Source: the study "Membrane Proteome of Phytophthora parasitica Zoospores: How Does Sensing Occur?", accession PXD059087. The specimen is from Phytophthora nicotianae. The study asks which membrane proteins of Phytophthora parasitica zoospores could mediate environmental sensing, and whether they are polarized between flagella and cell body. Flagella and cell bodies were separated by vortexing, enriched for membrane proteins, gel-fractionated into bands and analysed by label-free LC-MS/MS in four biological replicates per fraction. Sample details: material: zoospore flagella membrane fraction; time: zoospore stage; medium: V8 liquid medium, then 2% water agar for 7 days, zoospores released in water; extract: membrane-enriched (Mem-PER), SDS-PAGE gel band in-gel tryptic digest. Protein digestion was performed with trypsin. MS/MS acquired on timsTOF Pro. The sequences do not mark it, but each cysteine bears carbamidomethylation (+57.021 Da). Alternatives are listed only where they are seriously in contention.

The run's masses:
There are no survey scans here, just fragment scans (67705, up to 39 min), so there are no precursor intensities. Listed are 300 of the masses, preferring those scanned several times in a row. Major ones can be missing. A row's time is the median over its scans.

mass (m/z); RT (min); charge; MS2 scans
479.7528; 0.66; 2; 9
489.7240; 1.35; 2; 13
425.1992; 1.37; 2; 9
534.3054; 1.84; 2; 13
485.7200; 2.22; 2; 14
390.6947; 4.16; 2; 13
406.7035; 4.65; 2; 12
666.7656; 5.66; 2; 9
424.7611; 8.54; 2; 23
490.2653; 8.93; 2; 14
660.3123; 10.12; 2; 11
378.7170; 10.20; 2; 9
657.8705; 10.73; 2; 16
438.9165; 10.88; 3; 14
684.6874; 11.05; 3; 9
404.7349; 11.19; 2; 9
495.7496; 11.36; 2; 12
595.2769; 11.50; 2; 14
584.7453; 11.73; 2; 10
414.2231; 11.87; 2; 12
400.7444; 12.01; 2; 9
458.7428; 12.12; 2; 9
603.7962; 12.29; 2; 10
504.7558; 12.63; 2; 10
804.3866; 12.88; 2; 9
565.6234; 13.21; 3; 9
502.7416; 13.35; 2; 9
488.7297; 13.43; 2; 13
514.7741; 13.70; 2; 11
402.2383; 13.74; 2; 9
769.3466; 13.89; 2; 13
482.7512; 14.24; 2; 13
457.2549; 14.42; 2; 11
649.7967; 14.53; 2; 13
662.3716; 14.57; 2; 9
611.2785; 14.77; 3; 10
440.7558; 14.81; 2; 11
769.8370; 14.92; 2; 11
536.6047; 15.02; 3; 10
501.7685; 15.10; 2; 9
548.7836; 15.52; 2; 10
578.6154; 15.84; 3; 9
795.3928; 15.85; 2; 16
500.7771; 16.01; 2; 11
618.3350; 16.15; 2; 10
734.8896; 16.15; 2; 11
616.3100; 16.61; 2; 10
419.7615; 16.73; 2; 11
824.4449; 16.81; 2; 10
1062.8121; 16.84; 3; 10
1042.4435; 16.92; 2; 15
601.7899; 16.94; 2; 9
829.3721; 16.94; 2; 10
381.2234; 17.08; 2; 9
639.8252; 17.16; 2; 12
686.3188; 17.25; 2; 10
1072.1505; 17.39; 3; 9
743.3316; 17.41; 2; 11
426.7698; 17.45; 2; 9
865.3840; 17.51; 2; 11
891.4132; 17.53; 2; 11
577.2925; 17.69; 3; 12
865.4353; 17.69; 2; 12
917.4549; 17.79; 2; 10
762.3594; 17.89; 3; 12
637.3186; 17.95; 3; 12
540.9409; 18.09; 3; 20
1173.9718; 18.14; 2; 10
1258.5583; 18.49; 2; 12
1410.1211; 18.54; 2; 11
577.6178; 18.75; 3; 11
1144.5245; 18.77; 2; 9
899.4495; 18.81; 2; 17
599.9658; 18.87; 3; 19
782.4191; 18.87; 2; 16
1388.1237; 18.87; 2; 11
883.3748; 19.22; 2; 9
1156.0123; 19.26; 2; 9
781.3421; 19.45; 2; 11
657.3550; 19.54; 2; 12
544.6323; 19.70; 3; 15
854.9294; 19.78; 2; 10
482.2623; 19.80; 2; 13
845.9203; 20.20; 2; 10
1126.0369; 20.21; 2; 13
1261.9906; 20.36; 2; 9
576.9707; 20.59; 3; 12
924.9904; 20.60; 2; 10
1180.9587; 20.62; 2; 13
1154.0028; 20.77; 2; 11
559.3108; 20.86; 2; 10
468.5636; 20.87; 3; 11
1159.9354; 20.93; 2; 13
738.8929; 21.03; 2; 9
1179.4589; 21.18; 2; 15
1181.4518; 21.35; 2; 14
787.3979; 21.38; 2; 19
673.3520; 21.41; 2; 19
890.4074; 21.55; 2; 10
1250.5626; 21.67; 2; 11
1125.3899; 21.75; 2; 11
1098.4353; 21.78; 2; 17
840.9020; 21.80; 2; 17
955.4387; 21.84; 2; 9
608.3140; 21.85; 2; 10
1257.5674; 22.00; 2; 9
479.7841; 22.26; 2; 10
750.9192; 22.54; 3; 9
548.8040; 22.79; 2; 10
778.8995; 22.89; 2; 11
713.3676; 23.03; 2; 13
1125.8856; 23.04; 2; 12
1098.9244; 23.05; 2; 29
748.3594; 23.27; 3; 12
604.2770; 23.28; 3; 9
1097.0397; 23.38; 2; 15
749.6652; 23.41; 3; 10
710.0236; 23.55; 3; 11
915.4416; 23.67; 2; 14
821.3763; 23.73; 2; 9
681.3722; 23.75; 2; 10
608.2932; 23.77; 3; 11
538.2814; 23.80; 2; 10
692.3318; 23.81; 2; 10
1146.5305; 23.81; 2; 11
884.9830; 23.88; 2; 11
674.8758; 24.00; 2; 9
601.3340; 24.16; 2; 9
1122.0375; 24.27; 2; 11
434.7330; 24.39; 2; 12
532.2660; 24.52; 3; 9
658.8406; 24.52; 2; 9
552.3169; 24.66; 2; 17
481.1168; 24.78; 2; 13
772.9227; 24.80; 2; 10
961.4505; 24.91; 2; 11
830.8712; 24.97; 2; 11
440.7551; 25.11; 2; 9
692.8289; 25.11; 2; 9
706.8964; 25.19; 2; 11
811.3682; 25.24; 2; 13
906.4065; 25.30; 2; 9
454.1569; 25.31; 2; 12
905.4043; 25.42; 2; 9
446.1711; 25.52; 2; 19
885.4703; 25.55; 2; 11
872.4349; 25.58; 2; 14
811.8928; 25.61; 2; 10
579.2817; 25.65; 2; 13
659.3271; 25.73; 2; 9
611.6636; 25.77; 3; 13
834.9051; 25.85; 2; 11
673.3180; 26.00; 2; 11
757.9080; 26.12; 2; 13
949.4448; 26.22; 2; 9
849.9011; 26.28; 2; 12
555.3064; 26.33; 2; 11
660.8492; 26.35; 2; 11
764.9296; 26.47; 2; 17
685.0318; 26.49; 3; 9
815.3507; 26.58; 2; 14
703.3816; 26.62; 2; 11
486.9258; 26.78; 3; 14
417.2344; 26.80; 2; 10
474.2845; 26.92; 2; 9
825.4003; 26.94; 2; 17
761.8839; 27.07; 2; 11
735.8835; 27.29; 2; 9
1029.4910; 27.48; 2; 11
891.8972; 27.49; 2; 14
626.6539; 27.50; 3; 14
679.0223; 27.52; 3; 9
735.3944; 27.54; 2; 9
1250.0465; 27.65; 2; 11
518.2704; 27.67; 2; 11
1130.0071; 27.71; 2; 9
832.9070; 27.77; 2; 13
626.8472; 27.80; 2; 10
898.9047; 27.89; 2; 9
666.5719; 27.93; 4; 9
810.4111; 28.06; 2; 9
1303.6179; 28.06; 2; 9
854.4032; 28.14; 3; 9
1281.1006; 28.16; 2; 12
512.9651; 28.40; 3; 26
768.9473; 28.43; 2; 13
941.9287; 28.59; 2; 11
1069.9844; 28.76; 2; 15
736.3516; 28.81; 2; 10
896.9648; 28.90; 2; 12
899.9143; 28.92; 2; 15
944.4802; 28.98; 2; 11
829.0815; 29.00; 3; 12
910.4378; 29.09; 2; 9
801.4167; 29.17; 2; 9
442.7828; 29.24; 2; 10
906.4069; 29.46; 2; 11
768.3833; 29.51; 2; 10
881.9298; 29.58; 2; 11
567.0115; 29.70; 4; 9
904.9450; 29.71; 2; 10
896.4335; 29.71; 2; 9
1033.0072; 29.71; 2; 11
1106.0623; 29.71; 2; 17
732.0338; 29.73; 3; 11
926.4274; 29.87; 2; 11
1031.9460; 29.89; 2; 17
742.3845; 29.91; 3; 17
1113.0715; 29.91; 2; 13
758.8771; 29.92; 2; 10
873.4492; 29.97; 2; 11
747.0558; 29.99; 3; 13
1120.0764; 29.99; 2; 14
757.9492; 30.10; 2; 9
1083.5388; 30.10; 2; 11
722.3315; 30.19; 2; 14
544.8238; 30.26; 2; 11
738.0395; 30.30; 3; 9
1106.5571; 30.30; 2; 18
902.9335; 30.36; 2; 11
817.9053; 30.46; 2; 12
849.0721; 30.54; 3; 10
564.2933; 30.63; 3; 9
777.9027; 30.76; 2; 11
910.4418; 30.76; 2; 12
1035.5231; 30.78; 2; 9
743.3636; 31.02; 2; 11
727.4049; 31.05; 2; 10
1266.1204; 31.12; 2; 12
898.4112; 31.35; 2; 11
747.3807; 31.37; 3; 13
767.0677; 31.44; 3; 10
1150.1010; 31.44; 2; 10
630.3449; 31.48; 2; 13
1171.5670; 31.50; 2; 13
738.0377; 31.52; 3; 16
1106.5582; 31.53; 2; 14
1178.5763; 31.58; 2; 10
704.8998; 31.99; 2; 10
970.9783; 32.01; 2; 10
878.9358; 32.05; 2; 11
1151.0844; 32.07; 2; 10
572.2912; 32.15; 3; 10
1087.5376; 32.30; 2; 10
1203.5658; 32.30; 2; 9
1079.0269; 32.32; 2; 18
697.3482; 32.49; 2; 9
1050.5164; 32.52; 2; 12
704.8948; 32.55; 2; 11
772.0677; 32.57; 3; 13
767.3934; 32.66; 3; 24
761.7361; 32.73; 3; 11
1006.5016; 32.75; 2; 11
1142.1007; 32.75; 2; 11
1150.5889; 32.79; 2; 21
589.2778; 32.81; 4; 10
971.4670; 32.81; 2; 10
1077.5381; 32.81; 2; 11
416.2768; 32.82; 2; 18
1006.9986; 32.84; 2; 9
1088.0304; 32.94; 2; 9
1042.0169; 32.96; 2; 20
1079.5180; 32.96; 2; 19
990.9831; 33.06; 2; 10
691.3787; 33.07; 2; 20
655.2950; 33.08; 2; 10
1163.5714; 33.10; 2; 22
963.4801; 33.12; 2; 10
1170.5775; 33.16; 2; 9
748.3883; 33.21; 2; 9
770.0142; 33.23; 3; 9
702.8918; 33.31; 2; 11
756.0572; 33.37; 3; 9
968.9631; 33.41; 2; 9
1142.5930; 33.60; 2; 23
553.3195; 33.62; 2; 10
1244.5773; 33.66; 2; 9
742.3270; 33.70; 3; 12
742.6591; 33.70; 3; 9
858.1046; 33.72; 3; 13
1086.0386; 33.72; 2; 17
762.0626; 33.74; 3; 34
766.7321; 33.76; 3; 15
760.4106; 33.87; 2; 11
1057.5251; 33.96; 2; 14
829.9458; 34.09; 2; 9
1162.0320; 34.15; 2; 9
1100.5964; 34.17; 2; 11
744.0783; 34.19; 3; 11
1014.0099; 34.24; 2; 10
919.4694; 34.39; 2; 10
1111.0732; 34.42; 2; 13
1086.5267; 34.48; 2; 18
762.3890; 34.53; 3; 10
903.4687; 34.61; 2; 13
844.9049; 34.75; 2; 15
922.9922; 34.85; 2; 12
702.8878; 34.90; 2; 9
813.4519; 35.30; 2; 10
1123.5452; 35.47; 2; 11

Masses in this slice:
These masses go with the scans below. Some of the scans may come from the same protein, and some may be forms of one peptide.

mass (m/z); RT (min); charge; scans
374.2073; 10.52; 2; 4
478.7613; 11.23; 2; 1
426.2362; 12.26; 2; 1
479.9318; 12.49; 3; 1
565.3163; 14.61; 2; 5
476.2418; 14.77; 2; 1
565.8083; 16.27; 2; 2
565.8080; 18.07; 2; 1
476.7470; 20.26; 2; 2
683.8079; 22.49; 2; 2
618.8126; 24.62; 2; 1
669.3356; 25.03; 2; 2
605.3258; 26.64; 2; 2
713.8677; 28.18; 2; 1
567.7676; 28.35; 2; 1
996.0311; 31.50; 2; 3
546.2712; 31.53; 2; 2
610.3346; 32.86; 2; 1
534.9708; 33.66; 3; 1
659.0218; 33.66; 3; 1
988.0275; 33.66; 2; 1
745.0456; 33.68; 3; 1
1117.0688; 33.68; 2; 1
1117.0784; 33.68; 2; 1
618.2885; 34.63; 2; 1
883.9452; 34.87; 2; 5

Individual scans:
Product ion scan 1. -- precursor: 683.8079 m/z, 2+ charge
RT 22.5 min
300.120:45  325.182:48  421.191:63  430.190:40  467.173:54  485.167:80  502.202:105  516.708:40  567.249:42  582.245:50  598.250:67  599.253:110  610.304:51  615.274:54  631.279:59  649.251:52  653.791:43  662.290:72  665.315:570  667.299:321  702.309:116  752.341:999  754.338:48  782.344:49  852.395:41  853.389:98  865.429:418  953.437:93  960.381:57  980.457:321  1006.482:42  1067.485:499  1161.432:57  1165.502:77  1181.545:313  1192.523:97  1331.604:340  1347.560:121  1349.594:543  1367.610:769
Explained peaks: 421.191 = y_3 +MDR | 665.315 = y_5 +PF | 752.341 = y_6 +S | 865.429 = y_7 +I | 980.457 = y_8 +D | 1067.485 = y_9 +S | 1181.545 = y_10 +N | 502.202 = b_5 | 615.274 = b_6 +I | 702.309 = b_7 +S | 1192.523 = b_11 | 485.167 = b_5-NH3 | 598.250 = b_6-NH3 | 782.344 = b_8-NH3
Proposed peptides: {"ANNSDISPFMDR": "99%"}

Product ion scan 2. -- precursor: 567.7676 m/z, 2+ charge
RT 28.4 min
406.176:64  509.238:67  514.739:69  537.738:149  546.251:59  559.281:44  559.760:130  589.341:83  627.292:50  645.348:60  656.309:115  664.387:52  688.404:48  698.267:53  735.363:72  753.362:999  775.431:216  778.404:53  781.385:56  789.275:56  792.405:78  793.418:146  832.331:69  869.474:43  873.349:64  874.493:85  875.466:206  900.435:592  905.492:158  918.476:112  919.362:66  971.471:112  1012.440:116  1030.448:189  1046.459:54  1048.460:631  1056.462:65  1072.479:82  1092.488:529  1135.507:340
Explained peaks: 509.238 = y_4 | 656.309 = y_5 +F | 753.362 = y_6 +P | 900.435 = y_7 +F | 971.471 = y_8 +A | 735.363 = y_6-H2O
Proposed peptides: {"YAFPFTCTK": "99%"}

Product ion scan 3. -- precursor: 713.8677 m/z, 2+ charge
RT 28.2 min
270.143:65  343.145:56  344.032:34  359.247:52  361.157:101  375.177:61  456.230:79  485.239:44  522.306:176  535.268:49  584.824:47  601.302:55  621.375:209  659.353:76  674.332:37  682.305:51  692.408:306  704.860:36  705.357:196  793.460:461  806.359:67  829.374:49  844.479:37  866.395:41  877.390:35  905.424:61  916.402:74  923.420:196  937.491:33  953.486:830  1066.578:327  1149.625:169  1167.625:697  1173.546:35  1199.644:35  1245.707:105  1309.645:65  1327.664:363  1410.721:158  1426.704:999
Explained peaks: 359.247 = y_3 +LAR | 522.306 = y_4 +Y | 621.375 = y_5 +V | 692.408 = y_6 +A | 793.460 = y_7 +T | 953.486 = y_8 +C | 1066.578 = y_9 +L | 1167.625 = y_10 +T | 1327.664 = y_11 +C | 361.157 = b_3 +VCT | 806.359 = b_7 | 905.424 = b_8 +V | 1149.625 = y_10-H2O | 1309.645 = y_11-H2O | 343.145 = b_3-H2O | 456.230 = b_4-H2O | 704.860 = precursor-H2O++ | 705.357 = precursor-NH3++
Proposed peptides: {"VCTLCTAVYLAR": "99%"}

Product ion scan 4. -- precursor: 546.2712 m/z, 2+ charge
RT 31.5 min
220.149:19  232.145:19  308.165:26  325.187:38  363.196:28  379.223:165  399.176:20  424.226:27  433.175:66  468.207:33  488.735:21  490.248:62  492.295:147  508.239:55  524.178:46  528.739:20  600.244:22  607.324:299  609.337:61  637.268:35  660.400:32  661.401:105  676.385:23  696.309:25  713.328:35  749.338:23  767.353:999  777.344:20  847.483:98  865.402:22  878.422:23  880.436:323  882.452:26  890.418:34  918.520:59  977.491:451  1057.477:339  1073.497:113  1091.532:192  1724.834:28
Explained peaks: 232.145 = y_2 +GR | 492.295 = y_4 +IF | 607.324 = y_5 +D | 767.353 = y_6 +C | 880.436 = y_7 +L | 977.491 = y_8 +P | 325.187 = b_3 +NPL | 600.244 = b_5 +CD | 713.328 = b_6 +I | 749.338 = y_6-H2O | 308.165 = b_3-NH3 | 696.309 = b_6-NH3 | 1091.532 = precursor
Proposed peptides: {"NPLCDIFGR": "99%"}

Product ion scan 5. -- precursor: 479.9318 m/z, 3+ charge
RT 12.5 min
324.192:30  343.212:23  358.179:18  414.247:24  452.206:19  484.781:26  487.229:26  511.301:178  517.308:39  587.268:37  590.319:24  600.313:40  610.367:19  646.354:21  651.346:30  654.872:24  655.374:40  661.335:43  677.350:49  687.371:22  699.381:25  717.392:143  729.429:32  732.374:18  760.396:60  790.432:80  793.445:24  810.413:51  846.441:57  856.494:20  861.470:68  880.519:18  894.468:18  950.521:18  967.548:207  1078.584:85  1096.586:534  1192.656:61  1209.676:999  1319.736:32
Explained peaks: 343.212 = y_3 +PAR | 414.247 = y_4 +A | 511.301 = y_5 +P | 610.367 = y_6 +V | 880.519 = y_8 +NR | 967.548 = y_9 +S | 1096.586 = y_10 +E | 1209.676 = y_11 +L | 654.872 = y_12++ +V | 950.521 = y_9-NH3 | 1078.584 = y_10-H2O | 1192.656 = y_11-NH3 | 646.354 = y_12-NH3++ | 324.192 = b_3-H2O | 810.413 = b_7-H2O | 487.229 = int. ESNR
Proposed peptides: {"EVLESNRVPAPAR": "99%"}

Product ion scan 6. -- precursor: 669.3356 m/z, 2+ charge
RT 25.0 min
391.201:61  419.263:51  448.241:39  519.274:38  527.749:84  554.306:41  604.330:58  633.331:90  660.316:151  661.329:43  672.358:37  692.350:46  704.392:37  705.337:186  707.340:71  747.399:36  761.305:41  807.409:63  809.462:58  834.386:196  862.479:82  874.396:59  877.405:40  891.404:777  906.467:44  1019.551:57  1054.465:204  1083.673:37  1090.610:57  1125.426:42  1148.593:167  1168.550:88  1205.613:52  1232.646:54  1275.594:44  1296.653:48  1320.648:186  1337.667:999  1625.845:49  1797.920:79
Explained peaks: 448.241 = y_3 +CLR | 519.274 = y_4 +A | 705.337 = y_6 +GE | 834.386 = y_7 +E | 891.404 = y_8 +G | 1054.465 = y_9 +Y | 633.331 = b_6 | 660.316 = precursor-H2O++ | 1337.667 = precursor | 391.201 = int. GLYG
Proposed peptides: {"LGLYGEGEACLR": "99%"}

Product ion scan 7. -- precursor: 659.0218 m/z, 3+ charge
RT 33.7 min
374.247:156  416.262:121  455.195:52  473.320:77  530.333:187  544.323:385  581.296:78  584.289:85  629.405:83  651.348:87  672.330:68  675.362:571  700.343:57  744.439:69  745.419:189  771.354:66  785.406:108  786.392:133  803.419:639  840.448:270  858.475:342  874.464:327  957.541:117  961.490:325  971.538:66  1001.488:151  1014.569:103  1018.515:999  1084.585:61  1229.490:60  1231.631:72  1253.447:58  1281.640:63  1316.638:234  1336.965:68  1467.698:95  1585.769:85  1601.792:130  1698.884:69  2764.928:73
Explained peaks: 416.262 = y_3 +QIR | 544.323 = y_4 +Q | 675.362 = y_5 +M | 803.419 = y_6 +Q | 874.464 = y_7 +A | 961.490 = y_8 +S | 1018.515 = y_9 +G | 1231.631 = y_11 +NV | 1601.792 = y_15 | 374.247 = b_3 +IFL | 473.320 = b_4 +V | 530.333 = b_5 +G | 629.405 = b_6 +V | 744.439 = b_7 +D | 858.475 = b_8 +N | 957.541 = b_9 +V | 1014.569 = b_10 +G | 786.392 = y_6-NH3 | 1001.488 = y_9-NH3 | 840.448 = b_8-H2O | 1084.585 = b_11-NH3
Proposed peptides: {"IFLVGVDNVGSAQMQQIR": "99%"}

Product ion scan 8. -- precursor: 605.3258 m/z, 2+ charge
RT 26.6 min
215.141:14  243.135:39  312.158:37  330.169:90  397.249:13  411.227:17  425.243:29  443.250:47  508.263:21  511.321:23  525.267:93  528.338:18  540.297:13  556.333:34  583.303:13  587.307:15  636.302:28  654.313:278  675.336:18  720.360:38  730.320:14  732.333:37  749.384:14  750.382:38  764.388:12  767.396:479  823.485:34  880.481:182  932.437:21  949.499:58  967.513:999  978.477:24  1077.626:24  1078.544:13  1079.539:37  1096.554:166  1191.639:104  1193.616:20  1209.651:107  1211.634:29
Explained peaks: 411.227 = y_3 +YTK | 525.267 = y_4 +N | 654.313 = y_5 +E | 767.396 = y_6 +L | 880.481 = y_7 +L | 967.513 = y_8 +S | 1096.554 = y_9 +E | 243.135 = b_2 +LE | 330.169 = b_3 +S | 443.250 = b_4 +L | 556.333 = b_5 +L | 636.302 = y_5-H2O | 749.384 = y_6-H2O | 949.499 = y_8-H2O | 1078.544 = y_9-H2O | 1079.539 = y_9-NH3 | 312.158 = b_3-H2O | 425.243 = b_4-H2O | 215.141 = a_2 | 528.338 = a_5
Proposed peptides: {"LESLLENYTK": "99%"}

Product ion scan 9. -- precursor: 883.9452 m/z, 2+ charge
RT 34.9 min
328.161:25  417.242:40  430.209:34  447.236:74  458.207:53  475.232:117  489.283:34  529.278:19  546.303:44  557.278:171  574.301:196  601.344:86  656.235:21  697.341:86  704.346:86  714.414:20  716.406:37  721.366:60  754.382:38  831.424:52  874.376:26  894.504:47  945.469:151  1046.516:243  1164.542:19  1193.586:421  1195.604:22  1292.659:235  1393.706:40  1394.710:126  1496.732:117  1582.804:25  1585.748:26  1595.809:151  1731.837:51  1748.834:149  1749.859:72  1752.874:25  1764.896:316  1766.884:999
Explained peaks: 417.242 = y_3 +EIR | 716.406 = y_6 +DLA | 831.424 = y_7 +D | 945.469 = y_8 +N | 1046.516 = y_9 +T | 1193.586 = y_10 +F | 1292.659 = y_11 +V | 1496.732 = y_13 +GF | 1595.809 = y_14 +V | 328.161 = b_4 | 475.232 = b_5 +F | 574.301 = b_6 +V | 721.366 = b_7 +F | 458.207 = b_5-NH3 | 557.278 = b_6-NH3 | 704.346 = b_7-NH3 | 447.236 = a_5 | 546.303 = a_6 | 1766.884 = precursor
Proposed peptides: {"GNVGFVFTNDDLAEIR": "99%"}

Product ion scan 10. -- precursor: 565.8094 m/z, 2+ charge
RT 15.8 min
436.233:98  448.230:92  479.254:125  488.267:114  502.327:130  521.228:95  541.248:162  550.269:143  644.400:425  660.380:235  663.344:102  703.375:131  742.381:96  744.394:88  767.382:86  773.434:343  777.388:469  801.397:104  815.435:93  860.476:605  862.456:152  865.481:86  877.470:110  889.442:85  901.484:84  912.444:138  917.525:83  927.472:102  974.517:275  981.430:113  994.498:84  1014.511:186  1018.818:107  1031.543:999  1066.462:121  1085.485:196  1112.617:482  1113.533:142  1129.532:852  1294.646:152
Explained peaks: 502.327 = y_4 | 644.400 = y_6 +AA | 773.434 = y_7 +E | 860.476 = y_8 +S | 974.517 = y_9 +N | 1031.543 = y_10 +G | 742.381 = b_8 | 479.254 = y_9-NH3++ | 1014.511 = y_10-NH3
Proposed peptides: {"VGNSEAALLQ(+0.98)K": "95%"}

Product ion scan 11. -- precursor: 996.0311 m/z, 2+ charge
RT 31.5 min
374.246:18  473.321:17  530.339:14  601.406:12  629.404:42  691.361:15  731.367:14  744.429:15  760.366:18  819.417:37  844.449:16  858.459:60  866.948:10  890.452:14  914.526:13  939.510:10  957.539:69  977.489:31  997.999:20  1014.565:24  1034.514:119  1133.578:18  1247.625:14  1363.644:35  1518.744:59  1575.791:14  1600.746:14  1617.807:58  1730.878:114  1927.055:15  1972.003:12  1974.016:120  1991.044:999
Relative to scan 7, this peptide measures about 16.00 Da heavier. Recurring here: that scan's b_3, b_4, b_5, b_6, b_7, b_8, b_9 and b_10. Moved by the same mass: that scan's y_5 to 691.361, y_6 to 819.417, y_7 to 890.452, y_8 to 977.489, y_9 to 1034.514.
Explained peaks: 691.361 = y_5 | 819.417 = y_6 +Q | 890.452 = y_7 +A | 977.489 = y_8 +S | 1034.514 = y_9 +G | 1133.578 = y_10 +V | 1247.625 = y_11 +N | 731.367 = y_13++ +VD | 1518.744 = y_14 +G | 1617.807 = y_15 +V | 1730.878 = y_16 +L | 374.246 = b_3 +IFL | 473.321 = b_4 +V | 530.339 = b_5 +G | 629.404 = b_6 +V | 744.429 = b_7 +D | 858.459 = b_8 +N | 957.539 = b_9 +V | 1014.565 = b_10 +G | 1575.791 = b_15 | 601.406 = a_6 | 1991.044 = precursor
Proposed peptides: {"IFLVGVDNVGSAQM(+15.99)QQIR": "99%"}

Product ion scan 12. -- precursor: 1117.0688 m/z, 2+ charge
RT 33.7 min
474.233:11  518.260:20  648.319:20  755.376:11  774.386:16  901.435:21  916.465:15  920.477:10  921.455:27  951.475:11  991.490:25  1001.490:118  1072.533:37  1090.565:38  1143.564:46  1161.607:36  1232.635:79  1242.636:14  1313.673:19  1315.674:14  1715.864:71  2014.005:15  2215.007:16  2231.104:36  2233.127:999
Explained peaks: 648.319 = y_6 | 1001.490 = y_11 | 1072.533 = y_12 +A | 1143.564 = y_13 +A | 1242.636 = y_14 +V | 1313.673 = y_15 +A | 1715.864 = y_19 | 951.475 = y_21++ +AD | 518.260 = b_5 | 991.490 = b_10 | 1090.565 = b_11 +V | 1161.607 = b_12 +A | 1232.635 = b_13 +A | 755.376 = b_8-H2O | 2233.127 = precursor | 474.233 = int. PSAFA
Proposed peptides: {"AFLADPSAFAVAAPAGGAAATEEK": "90%"}

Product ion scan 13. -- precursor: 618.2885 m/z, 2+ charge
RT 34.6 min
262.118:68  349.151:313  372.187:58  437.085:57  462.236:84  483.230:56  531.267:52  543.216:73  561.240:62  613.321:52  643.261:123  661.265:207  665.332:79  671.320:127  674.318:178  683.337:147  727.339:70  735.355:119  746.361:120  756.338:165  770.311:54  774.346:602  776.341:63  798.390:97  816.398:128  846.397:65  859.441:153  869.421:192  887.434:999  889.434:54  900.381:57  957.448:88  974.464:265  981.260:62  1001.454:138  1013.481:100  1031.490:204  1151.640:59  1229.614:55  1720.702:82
Explained peaks: no ion series assigned
Proposed peptides: unknown

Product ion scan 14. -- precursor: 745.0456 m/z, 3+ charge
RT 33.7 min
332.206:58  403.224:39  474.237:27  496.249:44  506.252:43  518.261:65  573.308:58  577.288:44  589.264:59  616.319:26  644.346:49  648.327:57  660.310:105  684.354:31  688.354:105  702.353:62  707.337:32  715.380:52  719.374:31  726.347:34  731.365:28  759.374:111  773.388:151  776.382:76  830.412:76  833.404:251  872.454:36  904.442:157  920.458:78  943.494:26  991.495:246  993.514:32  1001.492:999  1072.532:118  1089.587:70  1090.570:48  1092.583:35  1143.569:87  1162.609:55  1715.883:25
The same neutral mass as scan 12, in a different charge state and at about the same time. The peaks in common include that scan's b_5, b_10, b_11, y_6, y_11, y_12, y_13 and y_19.
Explained peaks: 506.252 = y_4 | 577.288 = y_5 +A | 648.327 = y_6 +A | 776.382 = y_8 +GA | 833.404 = y_9 +G | 904.442 = y_10 +A | 1001.492 = y_11 +P | 1072.532 = y_12 +A | 1143.569 = y_13 +A | 1715.883 = y_19 | 518.261 = b_5 | 702.353 = b_7 +PS | 773.388 = b_8 +A | 920.458 = b_9 +F | 991.495 = b_10 +A | 1090.570 = b_11 +V | 474.237 = int. PSAFA | 573.308 = int. PSAFAV
Proposed peptides: {"AFLADPSAFAVAAPAGGAAATEEK": "99%"}

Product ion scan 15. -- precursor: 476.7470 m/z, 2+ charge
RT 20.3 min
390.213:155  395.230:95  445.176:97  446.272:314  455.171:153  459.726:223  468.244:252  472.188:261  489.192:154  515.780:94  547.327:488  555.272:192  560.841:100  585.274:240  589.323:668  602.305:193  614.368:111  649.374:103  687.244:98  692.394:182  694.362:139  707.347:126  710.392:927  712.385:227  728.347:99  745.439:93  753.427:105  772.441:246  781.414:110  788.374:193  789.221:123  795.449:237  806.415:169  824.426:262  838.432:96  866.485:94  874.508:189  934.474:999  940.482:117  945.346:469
Explained peaks: 446.272 = y_3 +LWK | 547.327 = y_4 +T | 710.392 = y_5 +Y | 824.426 = y_6 +N | 806.415 = y_6-H2O | 602.305 = b_5-H2O | 788.374 = b_6-H2O | 468.244 = precursor-NH3++
Proposed peptides: {"QNYTLWK": "65%"}

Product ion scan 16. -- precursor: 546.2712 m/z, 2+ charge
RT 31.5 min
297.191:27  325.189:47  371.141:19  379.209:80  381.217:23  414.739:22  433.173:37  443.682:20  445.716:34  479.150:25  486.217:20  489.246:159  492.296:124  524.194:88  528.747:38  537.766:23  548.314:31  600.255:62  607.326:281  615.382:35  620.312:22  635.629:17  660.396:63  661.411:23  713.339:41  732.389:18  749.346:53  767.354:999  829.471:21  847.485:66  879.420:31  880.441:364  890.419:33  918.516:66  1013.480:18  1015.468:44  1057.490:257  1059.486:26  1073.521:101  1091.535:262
Same precursor as scan 4 and at about the same time. Recurring here: scan 4's b_3, b_5, b_6, y_4, y_5, y_6 and y_7.
Explained peaks: 379.209 = y_3 +FGR | 492.296 = y_4 +I | 607.326 = y_5 +D | 767.354 = y_6 +C | 880.441 = y_7 +L | 489.246 = y_8++ +P | 325.189 = b_3 +NPL | 600.255 = b_5 +CD | 713.339 = b_6 +I | 749.346 = y_6-H2O | 297.191 = a_3 | 537.766 = precursor-NH3++ | 1091.535 = precursor
Proposed peptides: {"NPLCDIFGR": "99%"}

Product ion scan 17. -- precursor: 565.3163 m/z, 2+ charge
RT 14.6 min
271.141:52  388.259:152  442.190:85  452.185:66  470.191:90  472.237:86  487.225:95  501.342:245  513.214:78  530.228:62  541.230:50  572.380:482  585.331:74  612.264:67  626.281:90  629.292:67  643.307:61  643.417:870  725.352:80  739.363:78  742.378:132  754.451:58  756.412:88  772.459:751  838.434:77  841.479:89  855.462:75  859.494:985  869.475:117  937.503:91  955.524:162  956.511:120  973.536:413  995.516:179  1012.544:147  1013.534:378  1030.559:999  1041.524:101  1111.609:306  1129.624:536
Against scan 10, this peptide measures about 0.99 Da lighter. The peaks in common include scan 10's b_8. Moved by the same mass: that scan's y_4 to 501.342, y_6 to 643.417, y_7 to 772.459, y_8 to 859.494, y_9 to 973.536.
Explained peaks: 388.259 = y_3 +LQK | 501.342 = y_4 +L | 572.380 = y_5 +A | 643.417 = y_6 +A | 772.459 = y_7 +E | 859.494 = y_8 +S | 973.536 = y_9 +N | 1030.559 = y_10 +G | 271.141 = b_3 +VGN | 629.292 = b_7 | 742.378 = b_8 +L | 855.462 = b_9 +L | 754.451 = y_7-H2O | 841.479 = y_8-H2O | 955.524 = y_9-H2O | 956.511 = y_9-NH3 | 1012.544 = y_10-H2O | 1013.534 = y_10-NH3 | 470.191 = b_5-NH3 | 541.230 = b_6-NH3 | 612.264 = b_7-NH3 | 725.352 = b_8-NH3 | 838.434 = b_9-NH3 | 1129.624 = precursor
Proposed peptides: {"VGNSEAALLQK": "99%"}

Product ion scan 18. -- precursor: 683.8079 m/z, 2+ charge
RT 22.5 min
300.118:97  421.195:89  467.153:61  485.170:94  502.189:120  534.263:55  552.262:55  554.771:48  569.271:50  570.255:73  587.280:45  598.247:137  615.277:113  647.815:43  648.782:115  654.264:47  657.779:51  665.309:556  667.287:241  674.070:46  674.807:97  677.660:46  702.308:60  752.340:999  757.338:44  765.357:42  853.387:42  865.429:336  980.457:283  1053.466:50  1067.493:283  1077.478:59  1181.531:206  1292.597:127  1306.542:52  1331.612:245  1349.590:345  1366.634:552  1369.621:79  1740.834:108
Same precursor as scan 1 and at about the same time. The peaks in common include that scan's b_7, y_3, y_5, y_6, y_7, y_8, y_9 and y_10.
Explained peaks: 421.195 = y_3 +MDR | 665.309 = y_5 +PF | 752.340 = y_6 +S | 865.429 = y_7 +I | 980.457 = y_8 +D | 1067.493 = y_9 +S | 1181.531 = y_10 +N | 502.189 = b_5 | 615.277 = b_6 +I | 702.308 = b_7 +S | 1077.478 = b_10 +PFM | 485.170 = b_5-NH3 | 598.247 = b_6-NH3 | 587.280 = a_6 | 674.807 = precursor-H2O++
Proposed peptides: {"ANNSDISPFMDR": "99%"}

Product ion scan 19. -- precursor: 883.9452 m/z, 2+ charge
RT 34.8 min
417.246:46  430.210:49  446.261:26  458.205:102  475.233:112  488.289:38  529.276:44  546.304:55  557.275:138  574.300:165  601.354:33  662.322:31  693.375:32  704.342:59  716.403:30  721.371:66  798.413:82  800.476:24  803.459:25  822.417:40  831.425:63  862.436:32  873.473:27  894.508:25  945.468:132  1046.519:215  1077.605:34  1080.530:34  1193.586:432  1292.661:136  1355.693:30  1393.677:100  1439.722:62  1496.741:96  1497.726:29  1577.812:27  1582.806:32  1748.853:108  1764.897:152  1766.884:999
The same precursor as scan 9 and at about the same time. Shared peaks include that scan's y_3, y_6, y_7, y_8, y_9, y_10, y_11 and y_13.
Explained peaks: 417.246 = y_3 +EIR | 488.289 = y_4 +A | 716.403 = y_6 +DL | 831.425 = y_7 +D | 945.468 = y_8 +N | 1046.519 = y_9 +T | 1193.586 = y_10 +F | 1292.661 = y_11 +V | 1439.722 = y_12 +F | 1496.741 = y_13 +G | 798.413 = y_14++ +V | 475.233 = b_5 | 574.300 = b_6 +V | 721.371 = b_7 +F | 822.417 = b_8 +T | 1577.812 = y_14-H2O | 458.205 = b_5-NH3 | 557.275 = b_6-NH3 | 704.342 = b_7-NH3 | 546.304 = a_6 | 693.375 = a_7 | 1766.884 = precursor
Proposed peptides: {"GNVGFVFTNDDLAEIR": "99%"}

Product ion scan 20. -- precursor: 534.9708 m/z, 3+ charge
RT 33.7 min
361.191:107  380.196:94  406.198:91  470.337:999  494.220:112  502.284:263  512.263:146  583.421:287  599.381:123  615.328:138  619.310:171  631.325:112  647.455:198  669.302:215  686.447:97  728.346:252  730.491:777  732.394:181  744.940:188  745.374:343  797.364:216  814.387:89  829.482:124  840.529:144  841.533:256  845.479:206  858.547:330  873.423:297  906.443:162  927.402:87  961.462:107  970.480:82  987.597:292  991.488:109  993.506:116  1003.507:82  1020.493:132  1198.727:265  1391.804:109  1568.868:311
Explained peaks: 470.337 = y_4 | 583.421 = y_5 +I | 730.491 = y_6 +F | 858.547 = y_7 +Q | 987.597 = y_8 +E | 599.381 = y_10++ +PL | 1391.804 = y_12 +GH | 744.940 = y_13++ +P | 745.374 = b_7 | 873.423 = b_8 +Q | 1020.493 = b_9 +F | 841.533 = y_7-NH3 | 728.346 = b_7-NH3 | 502.284 = int. PGHPL | 631.325 = int. PGHPLE
Proposed peptides: {"NPGHPLEQFIPLLK": "99%"}

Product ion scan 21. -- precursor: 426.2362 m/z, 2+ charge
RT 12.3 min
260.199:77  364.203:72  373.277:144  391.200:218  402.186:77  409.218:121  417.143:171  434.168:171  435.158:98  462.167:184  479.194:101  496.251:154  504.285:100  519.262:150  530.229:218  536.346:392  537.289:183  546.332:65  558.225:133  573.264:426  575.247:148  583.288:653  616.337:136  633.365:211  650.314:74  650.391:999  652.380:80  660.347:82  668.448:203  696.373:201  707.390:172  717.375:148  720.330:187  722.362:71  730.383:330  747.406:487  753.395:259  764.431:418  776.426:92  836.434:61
Explained peaks: 260.199 = y_2 +IK | 373.277 = y_3 +L | 536.346 = y_4 +Y | 650.391 = y_5 +N | 764.431 = y_6 +N | 479.194 = b_4 | 633.365 = y_5-NH3 | 747.406 = y_6-NH3 | 462.167 = b_4-NH3 | 575.247 = b_5-NH3 | 391.200 = int. NYL | 504.285 = int. NYLI
Proposed peptides: {"SNNYLIK": "90%"}

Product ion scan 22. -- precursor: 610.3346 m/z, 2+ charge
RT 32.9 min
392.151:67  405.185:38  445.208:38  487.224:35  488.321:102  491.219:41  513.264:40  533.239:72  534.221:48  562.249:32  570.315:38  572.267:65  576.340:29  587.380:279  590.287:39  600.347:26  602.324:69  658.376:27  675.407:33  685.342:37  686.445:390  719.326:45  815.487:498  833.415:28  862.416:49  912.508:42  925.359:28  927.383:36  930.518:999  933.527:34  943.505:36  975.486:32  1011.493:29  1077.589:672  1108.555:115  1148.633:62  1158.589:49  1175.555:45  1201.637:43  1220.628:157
Explained peaks: 587.380 = y_5 | 686.445 = y_6 +V | 815.487 = y_7 +E | 930.518 = y_8 +D | 1077.589 = y_9 +F | 1148.633 = y_10 +A | 534.221 = b_5 | 912.508 = y_8-H2O | 491.219 = int. FDEV
Proposed peptides: {"AAFDEVVEIVK": "99%"}

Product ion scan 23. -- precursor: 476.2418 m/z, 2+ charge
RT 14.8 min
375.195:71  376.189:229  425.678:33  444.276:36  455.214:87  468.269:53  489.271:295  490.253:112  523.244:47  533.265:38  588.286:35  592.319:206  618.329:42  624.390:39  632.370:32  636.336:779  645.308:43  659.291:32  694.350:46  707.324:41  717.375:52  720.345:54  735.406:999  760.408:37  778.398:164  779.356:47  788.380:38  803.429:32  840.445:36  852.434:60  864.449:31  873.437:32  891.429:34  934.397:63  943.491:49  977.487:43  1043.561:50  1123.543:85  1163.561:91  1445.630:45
Explained peaks: 376.189 = y_3 +NDK | 489.271 = y_4 +L | 636.336 = y_5 +F | 735.406 = y_6 +V | 864.449 = y_7 +E | 618.329 = y_5-H2O
Proposed peptides: {"SEVFLNDK": "99%"}

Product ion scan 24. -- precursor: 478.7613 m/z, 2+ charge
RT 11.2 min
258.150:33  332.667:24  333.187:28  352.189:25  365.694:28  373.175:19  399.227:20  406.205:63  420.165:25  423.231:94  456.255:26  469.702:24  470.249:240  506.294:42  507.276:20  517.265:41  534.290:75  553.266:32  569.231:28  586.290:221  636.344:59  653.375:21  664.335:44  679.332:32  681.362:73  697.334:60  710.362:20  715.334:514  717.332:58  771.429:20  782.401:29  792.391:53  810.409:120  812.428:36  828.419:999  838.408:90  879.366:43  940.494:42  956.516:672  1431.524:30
Explained peaks: 423.231 = y_3 +FEK | 586.290 = y_4 +Y | 715.334 = y_5 +E | 828.419 = y_6 +L | 534.290 = b_4 | 681.362 = b_5 +F | 810.409 = b_6 +E | 517.265 = b_4-NH3 | 664.335 = b_5-NH3 | 792.391 = b_6-H2O | 470.249 = precursor-NH3++ | 956.516 = precursor | 553.266 = int. LEYF | 569.231 = int. EYFE
Proposed peptides: {"KLEYFEK": "99%"}

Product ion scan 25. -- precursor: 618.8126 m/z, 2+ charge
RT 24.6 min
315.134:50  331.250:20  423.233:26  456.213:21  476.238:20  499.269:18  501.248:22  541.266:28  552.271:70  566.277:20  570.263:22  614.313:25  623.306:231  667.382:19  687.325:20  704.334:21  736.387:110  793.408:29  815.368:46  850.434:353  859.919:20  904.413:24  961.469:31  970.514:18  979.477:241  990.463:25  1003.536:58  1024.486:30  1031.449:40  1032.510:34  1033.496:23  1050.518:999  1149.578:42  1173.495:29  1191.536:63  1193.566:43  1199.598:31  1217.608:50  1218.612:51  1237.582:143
Explained peaks: 552.271 = y_4 | 623.306 = y_5 +A | 736.387 = y_6 +L | 850.434 = y_7 +N | 979.477 = y_8 +E | 1050.518 = y_9 +A | 1149.578 = y_10 +V | 614.313 = b_6 | 961.469 = b_9 +AEF | 1032.510 = y_9-H2O | 1033.496 = y_9-NH3 | 315.134 = int. AEN
Proposed peptides: {"SVAENLAEFEK": "99%"}

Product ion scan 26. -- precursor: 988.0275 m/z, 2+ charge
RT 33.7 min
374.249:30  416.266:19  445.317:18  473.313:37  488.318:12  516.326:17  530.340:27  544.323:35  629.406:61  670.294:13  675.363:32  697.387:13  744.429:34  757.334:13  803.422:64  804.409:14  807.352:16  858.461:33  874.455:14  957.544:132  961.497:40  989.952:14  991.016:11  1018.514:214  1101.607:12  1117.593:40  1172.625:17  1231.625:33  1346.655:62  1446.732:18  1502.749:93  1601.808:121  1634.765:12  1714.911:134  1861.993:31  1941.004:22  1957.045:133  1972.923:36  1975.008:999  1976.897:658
Same neutral mass as scan 7, at another charge and at about the same time. Shared peaks include scan 7's y_4, y_5, y_6, y_7, y_8, y_9, y_11 and y_15.
Explained peaks: 416.266 = y_3 +QIR | 544.323 = y_4 +Q | 675.363 = y_5 +M | 803.422 = y_6 +Q | 874.455 = y_7 +A | 961.497 = y_8 +S | 1018.514 = y_9 +G | 1117.593 = y_10 +V | 1231.625 = y_11 +N | 1346.655 = y_12 +D | 1502.749 = y_14 +GV | 1601.808 = y_15 +V | 1714.911 = y_16 +L | 1861.993 = y_17 +F | 374.249 = b_3 +IFL | 473.313 = b_4 +V | 530.340 = b_5 +G | 629.406 = b_6 +V | 744.429 = b_7 +D | 858.461 = b_8 +N | 957.544 = b_9 +V | 1101.607 = b_11 +GS | 1172.625 = b_12 +A | 445.317 = a_4
Proposed peptides: {"IFLVGVDNVGSAQMQQIR": "99%"}

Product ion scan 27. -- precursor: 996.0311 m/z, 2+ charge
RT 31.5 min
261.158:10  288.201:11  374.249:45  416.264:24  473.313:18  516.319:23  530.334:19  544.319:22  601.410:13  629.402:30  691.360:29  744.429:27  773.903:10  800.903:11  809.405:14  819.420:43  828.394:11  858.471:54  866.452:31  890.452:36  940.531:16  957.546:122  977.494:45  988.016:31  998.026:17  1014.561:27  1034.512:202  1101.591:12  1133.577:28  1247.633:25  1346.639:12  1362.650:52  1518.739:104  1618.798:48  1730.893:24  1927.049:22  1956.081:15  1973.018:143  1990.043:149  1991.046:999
Same precursor as scan 11 and at about the same time. The peaks in common include scan 11's y_6, y_7, y_8, y_9, y_10, y_11, y_14 and y_16.
Explained peaks: 288.201 = y_2 +IR | 416.264 = y_3 +Q | 544.319 = y_4 +Q | 691.360 = y_5 +M(+15.99) | 819.420 = y_6 +Q | 890.452 = y_7 +A | 977.494 = y_8 +S | 1034.512 = y_9 +G | 1133.577 = y_10 +V | 1247.633 = y_11 +N | 1362.650 = y_12 +D | 1518.739 = y_14 +GV | 809.405 = y_15++ +V | 1730.893 = y_16 +L | 261.158 = b_2 +IF | 374.249 = b_3 +L | 473.313 = b_4 +V | 530.334 = b_5 +G | 629.402 = b_6 +V | 744.429 = b_7 +D | 858.471 = b_8 +N | 957.546 = b_9 +V | 1014.561 = b_10 +G | 1101.591 = b_11 +S | 800.903 = y_15-NH3++ | 940.531 = b_9-NH3 | 601.410 = a_6 | 1991.046 = precursor
Proposed peptides: {"IFLVGVDNVGSAQM(+15.99)QQIR": "99%"}

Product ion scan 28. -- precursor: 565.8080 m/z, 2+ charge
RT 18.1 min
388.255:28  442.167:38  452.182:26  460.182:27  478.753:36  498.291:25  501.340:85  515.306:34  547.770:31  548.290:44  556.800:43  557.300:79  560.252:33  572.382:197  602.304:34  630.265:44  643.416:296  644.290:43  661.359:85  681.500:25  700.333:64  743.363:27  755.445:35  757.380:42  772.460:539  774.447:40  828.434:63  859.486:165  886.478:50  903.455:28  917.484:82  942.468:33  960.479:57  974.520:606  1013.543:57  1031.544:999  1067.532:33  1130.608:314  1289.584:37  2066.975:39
Against scan 17, the neutral mass is about 0.98 Da heavier. The peaks in common include scan 17's y_3, y_4, y_5, y_6, y_7 and y_8. Shifted by that mass: that scan's b_7 to 630.265, b_8 to 743.363, y_9 to 974.520, y_10 to 1031.544.
Explained peaks: 388.255 = y_3 +LQK | 501.340 = y_4 +L | 572.382 = y_5 +A | 643.416 = y_6 +A | 772.460 = y_7 +E | 859.486 = y_8 +S | 974.520 = y_9 +N(+0.98) | 1031.544 = y_10 +G | 630.265 = b_7 | 743.363 = b_8 +L | 478.753 = y_9-H2O++ | 1013.543 = y_10-H2O | 556.800 = precursor-H2O++ | 557.300 = precursor-NH3++ | 1130.608 = precursor
Proposed peptides: {"VGN(+0.98)SEAALLQK": "99%"}

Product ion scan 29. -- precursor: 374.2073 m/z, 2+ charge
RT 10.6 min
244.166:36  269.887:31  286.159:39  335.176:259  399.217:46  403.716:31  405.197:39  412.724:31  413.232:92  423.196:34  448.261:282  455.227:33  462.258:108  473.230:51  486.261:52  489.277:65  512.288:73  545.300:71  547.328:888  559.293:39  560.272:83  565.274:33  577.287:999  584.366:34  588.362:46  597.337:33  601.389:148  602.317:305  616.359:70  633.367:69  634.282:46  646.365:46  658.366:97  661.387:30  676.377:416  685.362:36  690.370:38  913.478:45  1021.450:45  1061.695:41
Explained peaks: 335.176 = y_3 +MGK | 448.261 = y_4 +L | 547.328 = y_5 +V | 676.377 = y_6 +E | 658.366 = y_6-H2O
Proposed peptides: {"AEVLMGK": "80%"}

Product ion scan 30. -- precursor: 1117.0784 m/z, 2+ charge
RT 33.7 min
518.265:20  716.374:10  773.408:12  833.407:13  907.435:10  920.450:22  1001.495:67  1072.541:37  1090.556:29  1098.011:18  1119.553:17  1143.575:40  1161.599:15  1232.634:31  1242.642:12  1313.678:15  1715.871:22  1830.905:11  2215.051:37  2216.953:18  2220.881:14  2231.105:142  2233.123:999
Same precursor as scan 12 and at about the same time. Shared peaks include that scan's b_12, b_13, y_11, y_12, y_13, y_14, y_15 and y_19.
Explained peaks: 833.407 = y_9 | 1001.495 = y_11 +PA | 1072.541 = y_12 +A | 1143.575 = y_13 +A | 1242.642 = y_14 +V | 1313.678 = y_15 +A | 1715.871 = y_19 | 1830.905 = y_20 +D | 518.265 = b_5 | 920.450 = b_9 | 1090.556 = b_11 +AV | 1161.599 = b_12 +A | 1232.634 = b_13 +A | 907.435 = y_20-NH3++ | 2233.123 = precursor
Proposed peptides: {"AFLADPSAFAVAAPAGGAAATEEK": "90%"}

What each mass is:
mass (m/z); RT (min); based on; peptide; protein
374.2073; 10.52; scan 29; AEVLMGK (uncertain); 60S acidic ribosomal protein P0 (W2GXL1), if the peptide is right
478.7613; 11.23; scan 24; KLEYFEK; 60S acidic ribosomal protein P0 (W2GXL1)
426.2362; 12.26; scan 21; SNNYLIK; Phosphodiesterase (A0A0W8D516)
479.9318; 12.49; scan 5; EVLESNRVPAPAR; 60S acidic ribosomal protein P0 (W2GXL1)
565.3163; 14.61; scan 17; VGNSEAALLQK; 60S acidic ribosomal protein P0 (W2GXL1)
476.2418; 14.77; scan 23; SEVFLNDK; Phosphodiesterase (A0A0W8D516)
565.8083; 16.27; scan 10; VGNSEAALLQ(+0.98)K; 60S acidic ribosomal protein P0 (W2GXL1)
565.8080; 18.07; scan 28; VGN(+0.98)SEAALLQK; 60S acidic ribosomal protein P0 (W2GXL1)
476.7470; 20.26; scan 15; QNYTLWK (uncertain); Phosphodiesterase (A0A0W8D516), if the peptide is right
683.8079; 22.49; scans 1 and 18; ANNSDISPFMDR; Phosphodiesterase (A0A0W8D516)
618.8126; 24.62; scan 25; SVAENLAEFEK; glutamine--tRNA ligase (A0A0W8CRP7)
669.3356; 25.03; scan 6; LGLYGEGEACLR; glutamine--tRNA ligase (A0A0W8CRP7)
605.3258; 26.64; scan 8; LESLLENYTK; 60S acidic ribosomal protein P0 (W2GXL1)
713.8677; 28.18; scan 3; VCTLCTAVYLAR; Uncharacterized protein (W2L5V4)
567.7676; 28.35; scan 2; YAFPFTCTK; glutamine--tRNA ligase (A0A0W8CRP7)
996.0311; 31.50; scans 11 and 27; IFLVGVDNVGSAQM(+15.99)QQIR; 60S acidic ribosomal protein P0 (W2GXL1)
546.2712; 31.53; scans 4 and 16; NPLCDIFGR; Phosphodiesterase (A0A0W8D516)
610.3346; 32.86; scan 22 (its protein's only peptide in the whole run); AAFDEVVEIVK; Epsin-1 (A0A0W8C699) (rests on one peptide)
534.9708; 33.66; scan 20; NPGHPLEQFIPLLK; 60S acidic ribosomal protein P0 (W2GXL1)
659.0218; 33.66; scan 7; IFLVGVDNVGSAQMQQIR; 60S acidic ribosomal protein P0 (W2GXL1)
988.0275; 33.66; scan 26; IFLVGVDNVGSAQMQQIR; 60S acidic ribosomal protein P0 (W2GXL1)
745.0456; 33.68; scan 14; AFLADPSAFAVAAPAGGAAATEEK; 60S acidic ribosomal protein P0 (W2GXL1)
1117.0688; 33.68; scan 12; AFLADPSAFAVAAPAGGAAATEEK; 60S acidic ribosomal protein P0 (W2GXL1)
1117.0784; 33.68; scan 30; AFLADPSAFAVAAPAGGAAATEEK; 60S acidic ribosomal protein P0 (W2GXL1)
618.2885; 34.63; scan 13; not assigned; -
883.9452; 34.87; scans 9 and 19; GNVGFVFTNDDLAEIR; 60S acidic ribosomal protein P0 (W2GXL1)

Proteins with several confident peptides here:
- Scans 1, 4, 16, 18, 21 and 23: 4 peptides of Phosphodiesterase (AM588_10003121, A0A0W8D516). These scans cover residues 620-626, 655-663, 770-781 and 844-851 of its 855 residues. Scan 15 may belong here too.
- Scans 2, 6 and 25: 3 peptides of glutamine--tRNA ligase (AM588_10001242, A0A0W8CRP7). These scans cover residues 178-188, 191-202 and 449-457 of its 669 residues.
- Scans 5, 7, 8, 9, 10, 11, 12, 14, 17, 19, 20, 24, 26, 27, 28 and 30: 8 peptides of 60S acidic ribosomal protein P0 (AM587_10017793, W2GXL1). These scans cover residues 8-42, 70-112, 167-177 and 268-291 of its 317 residues. Scan 29 may belong here too.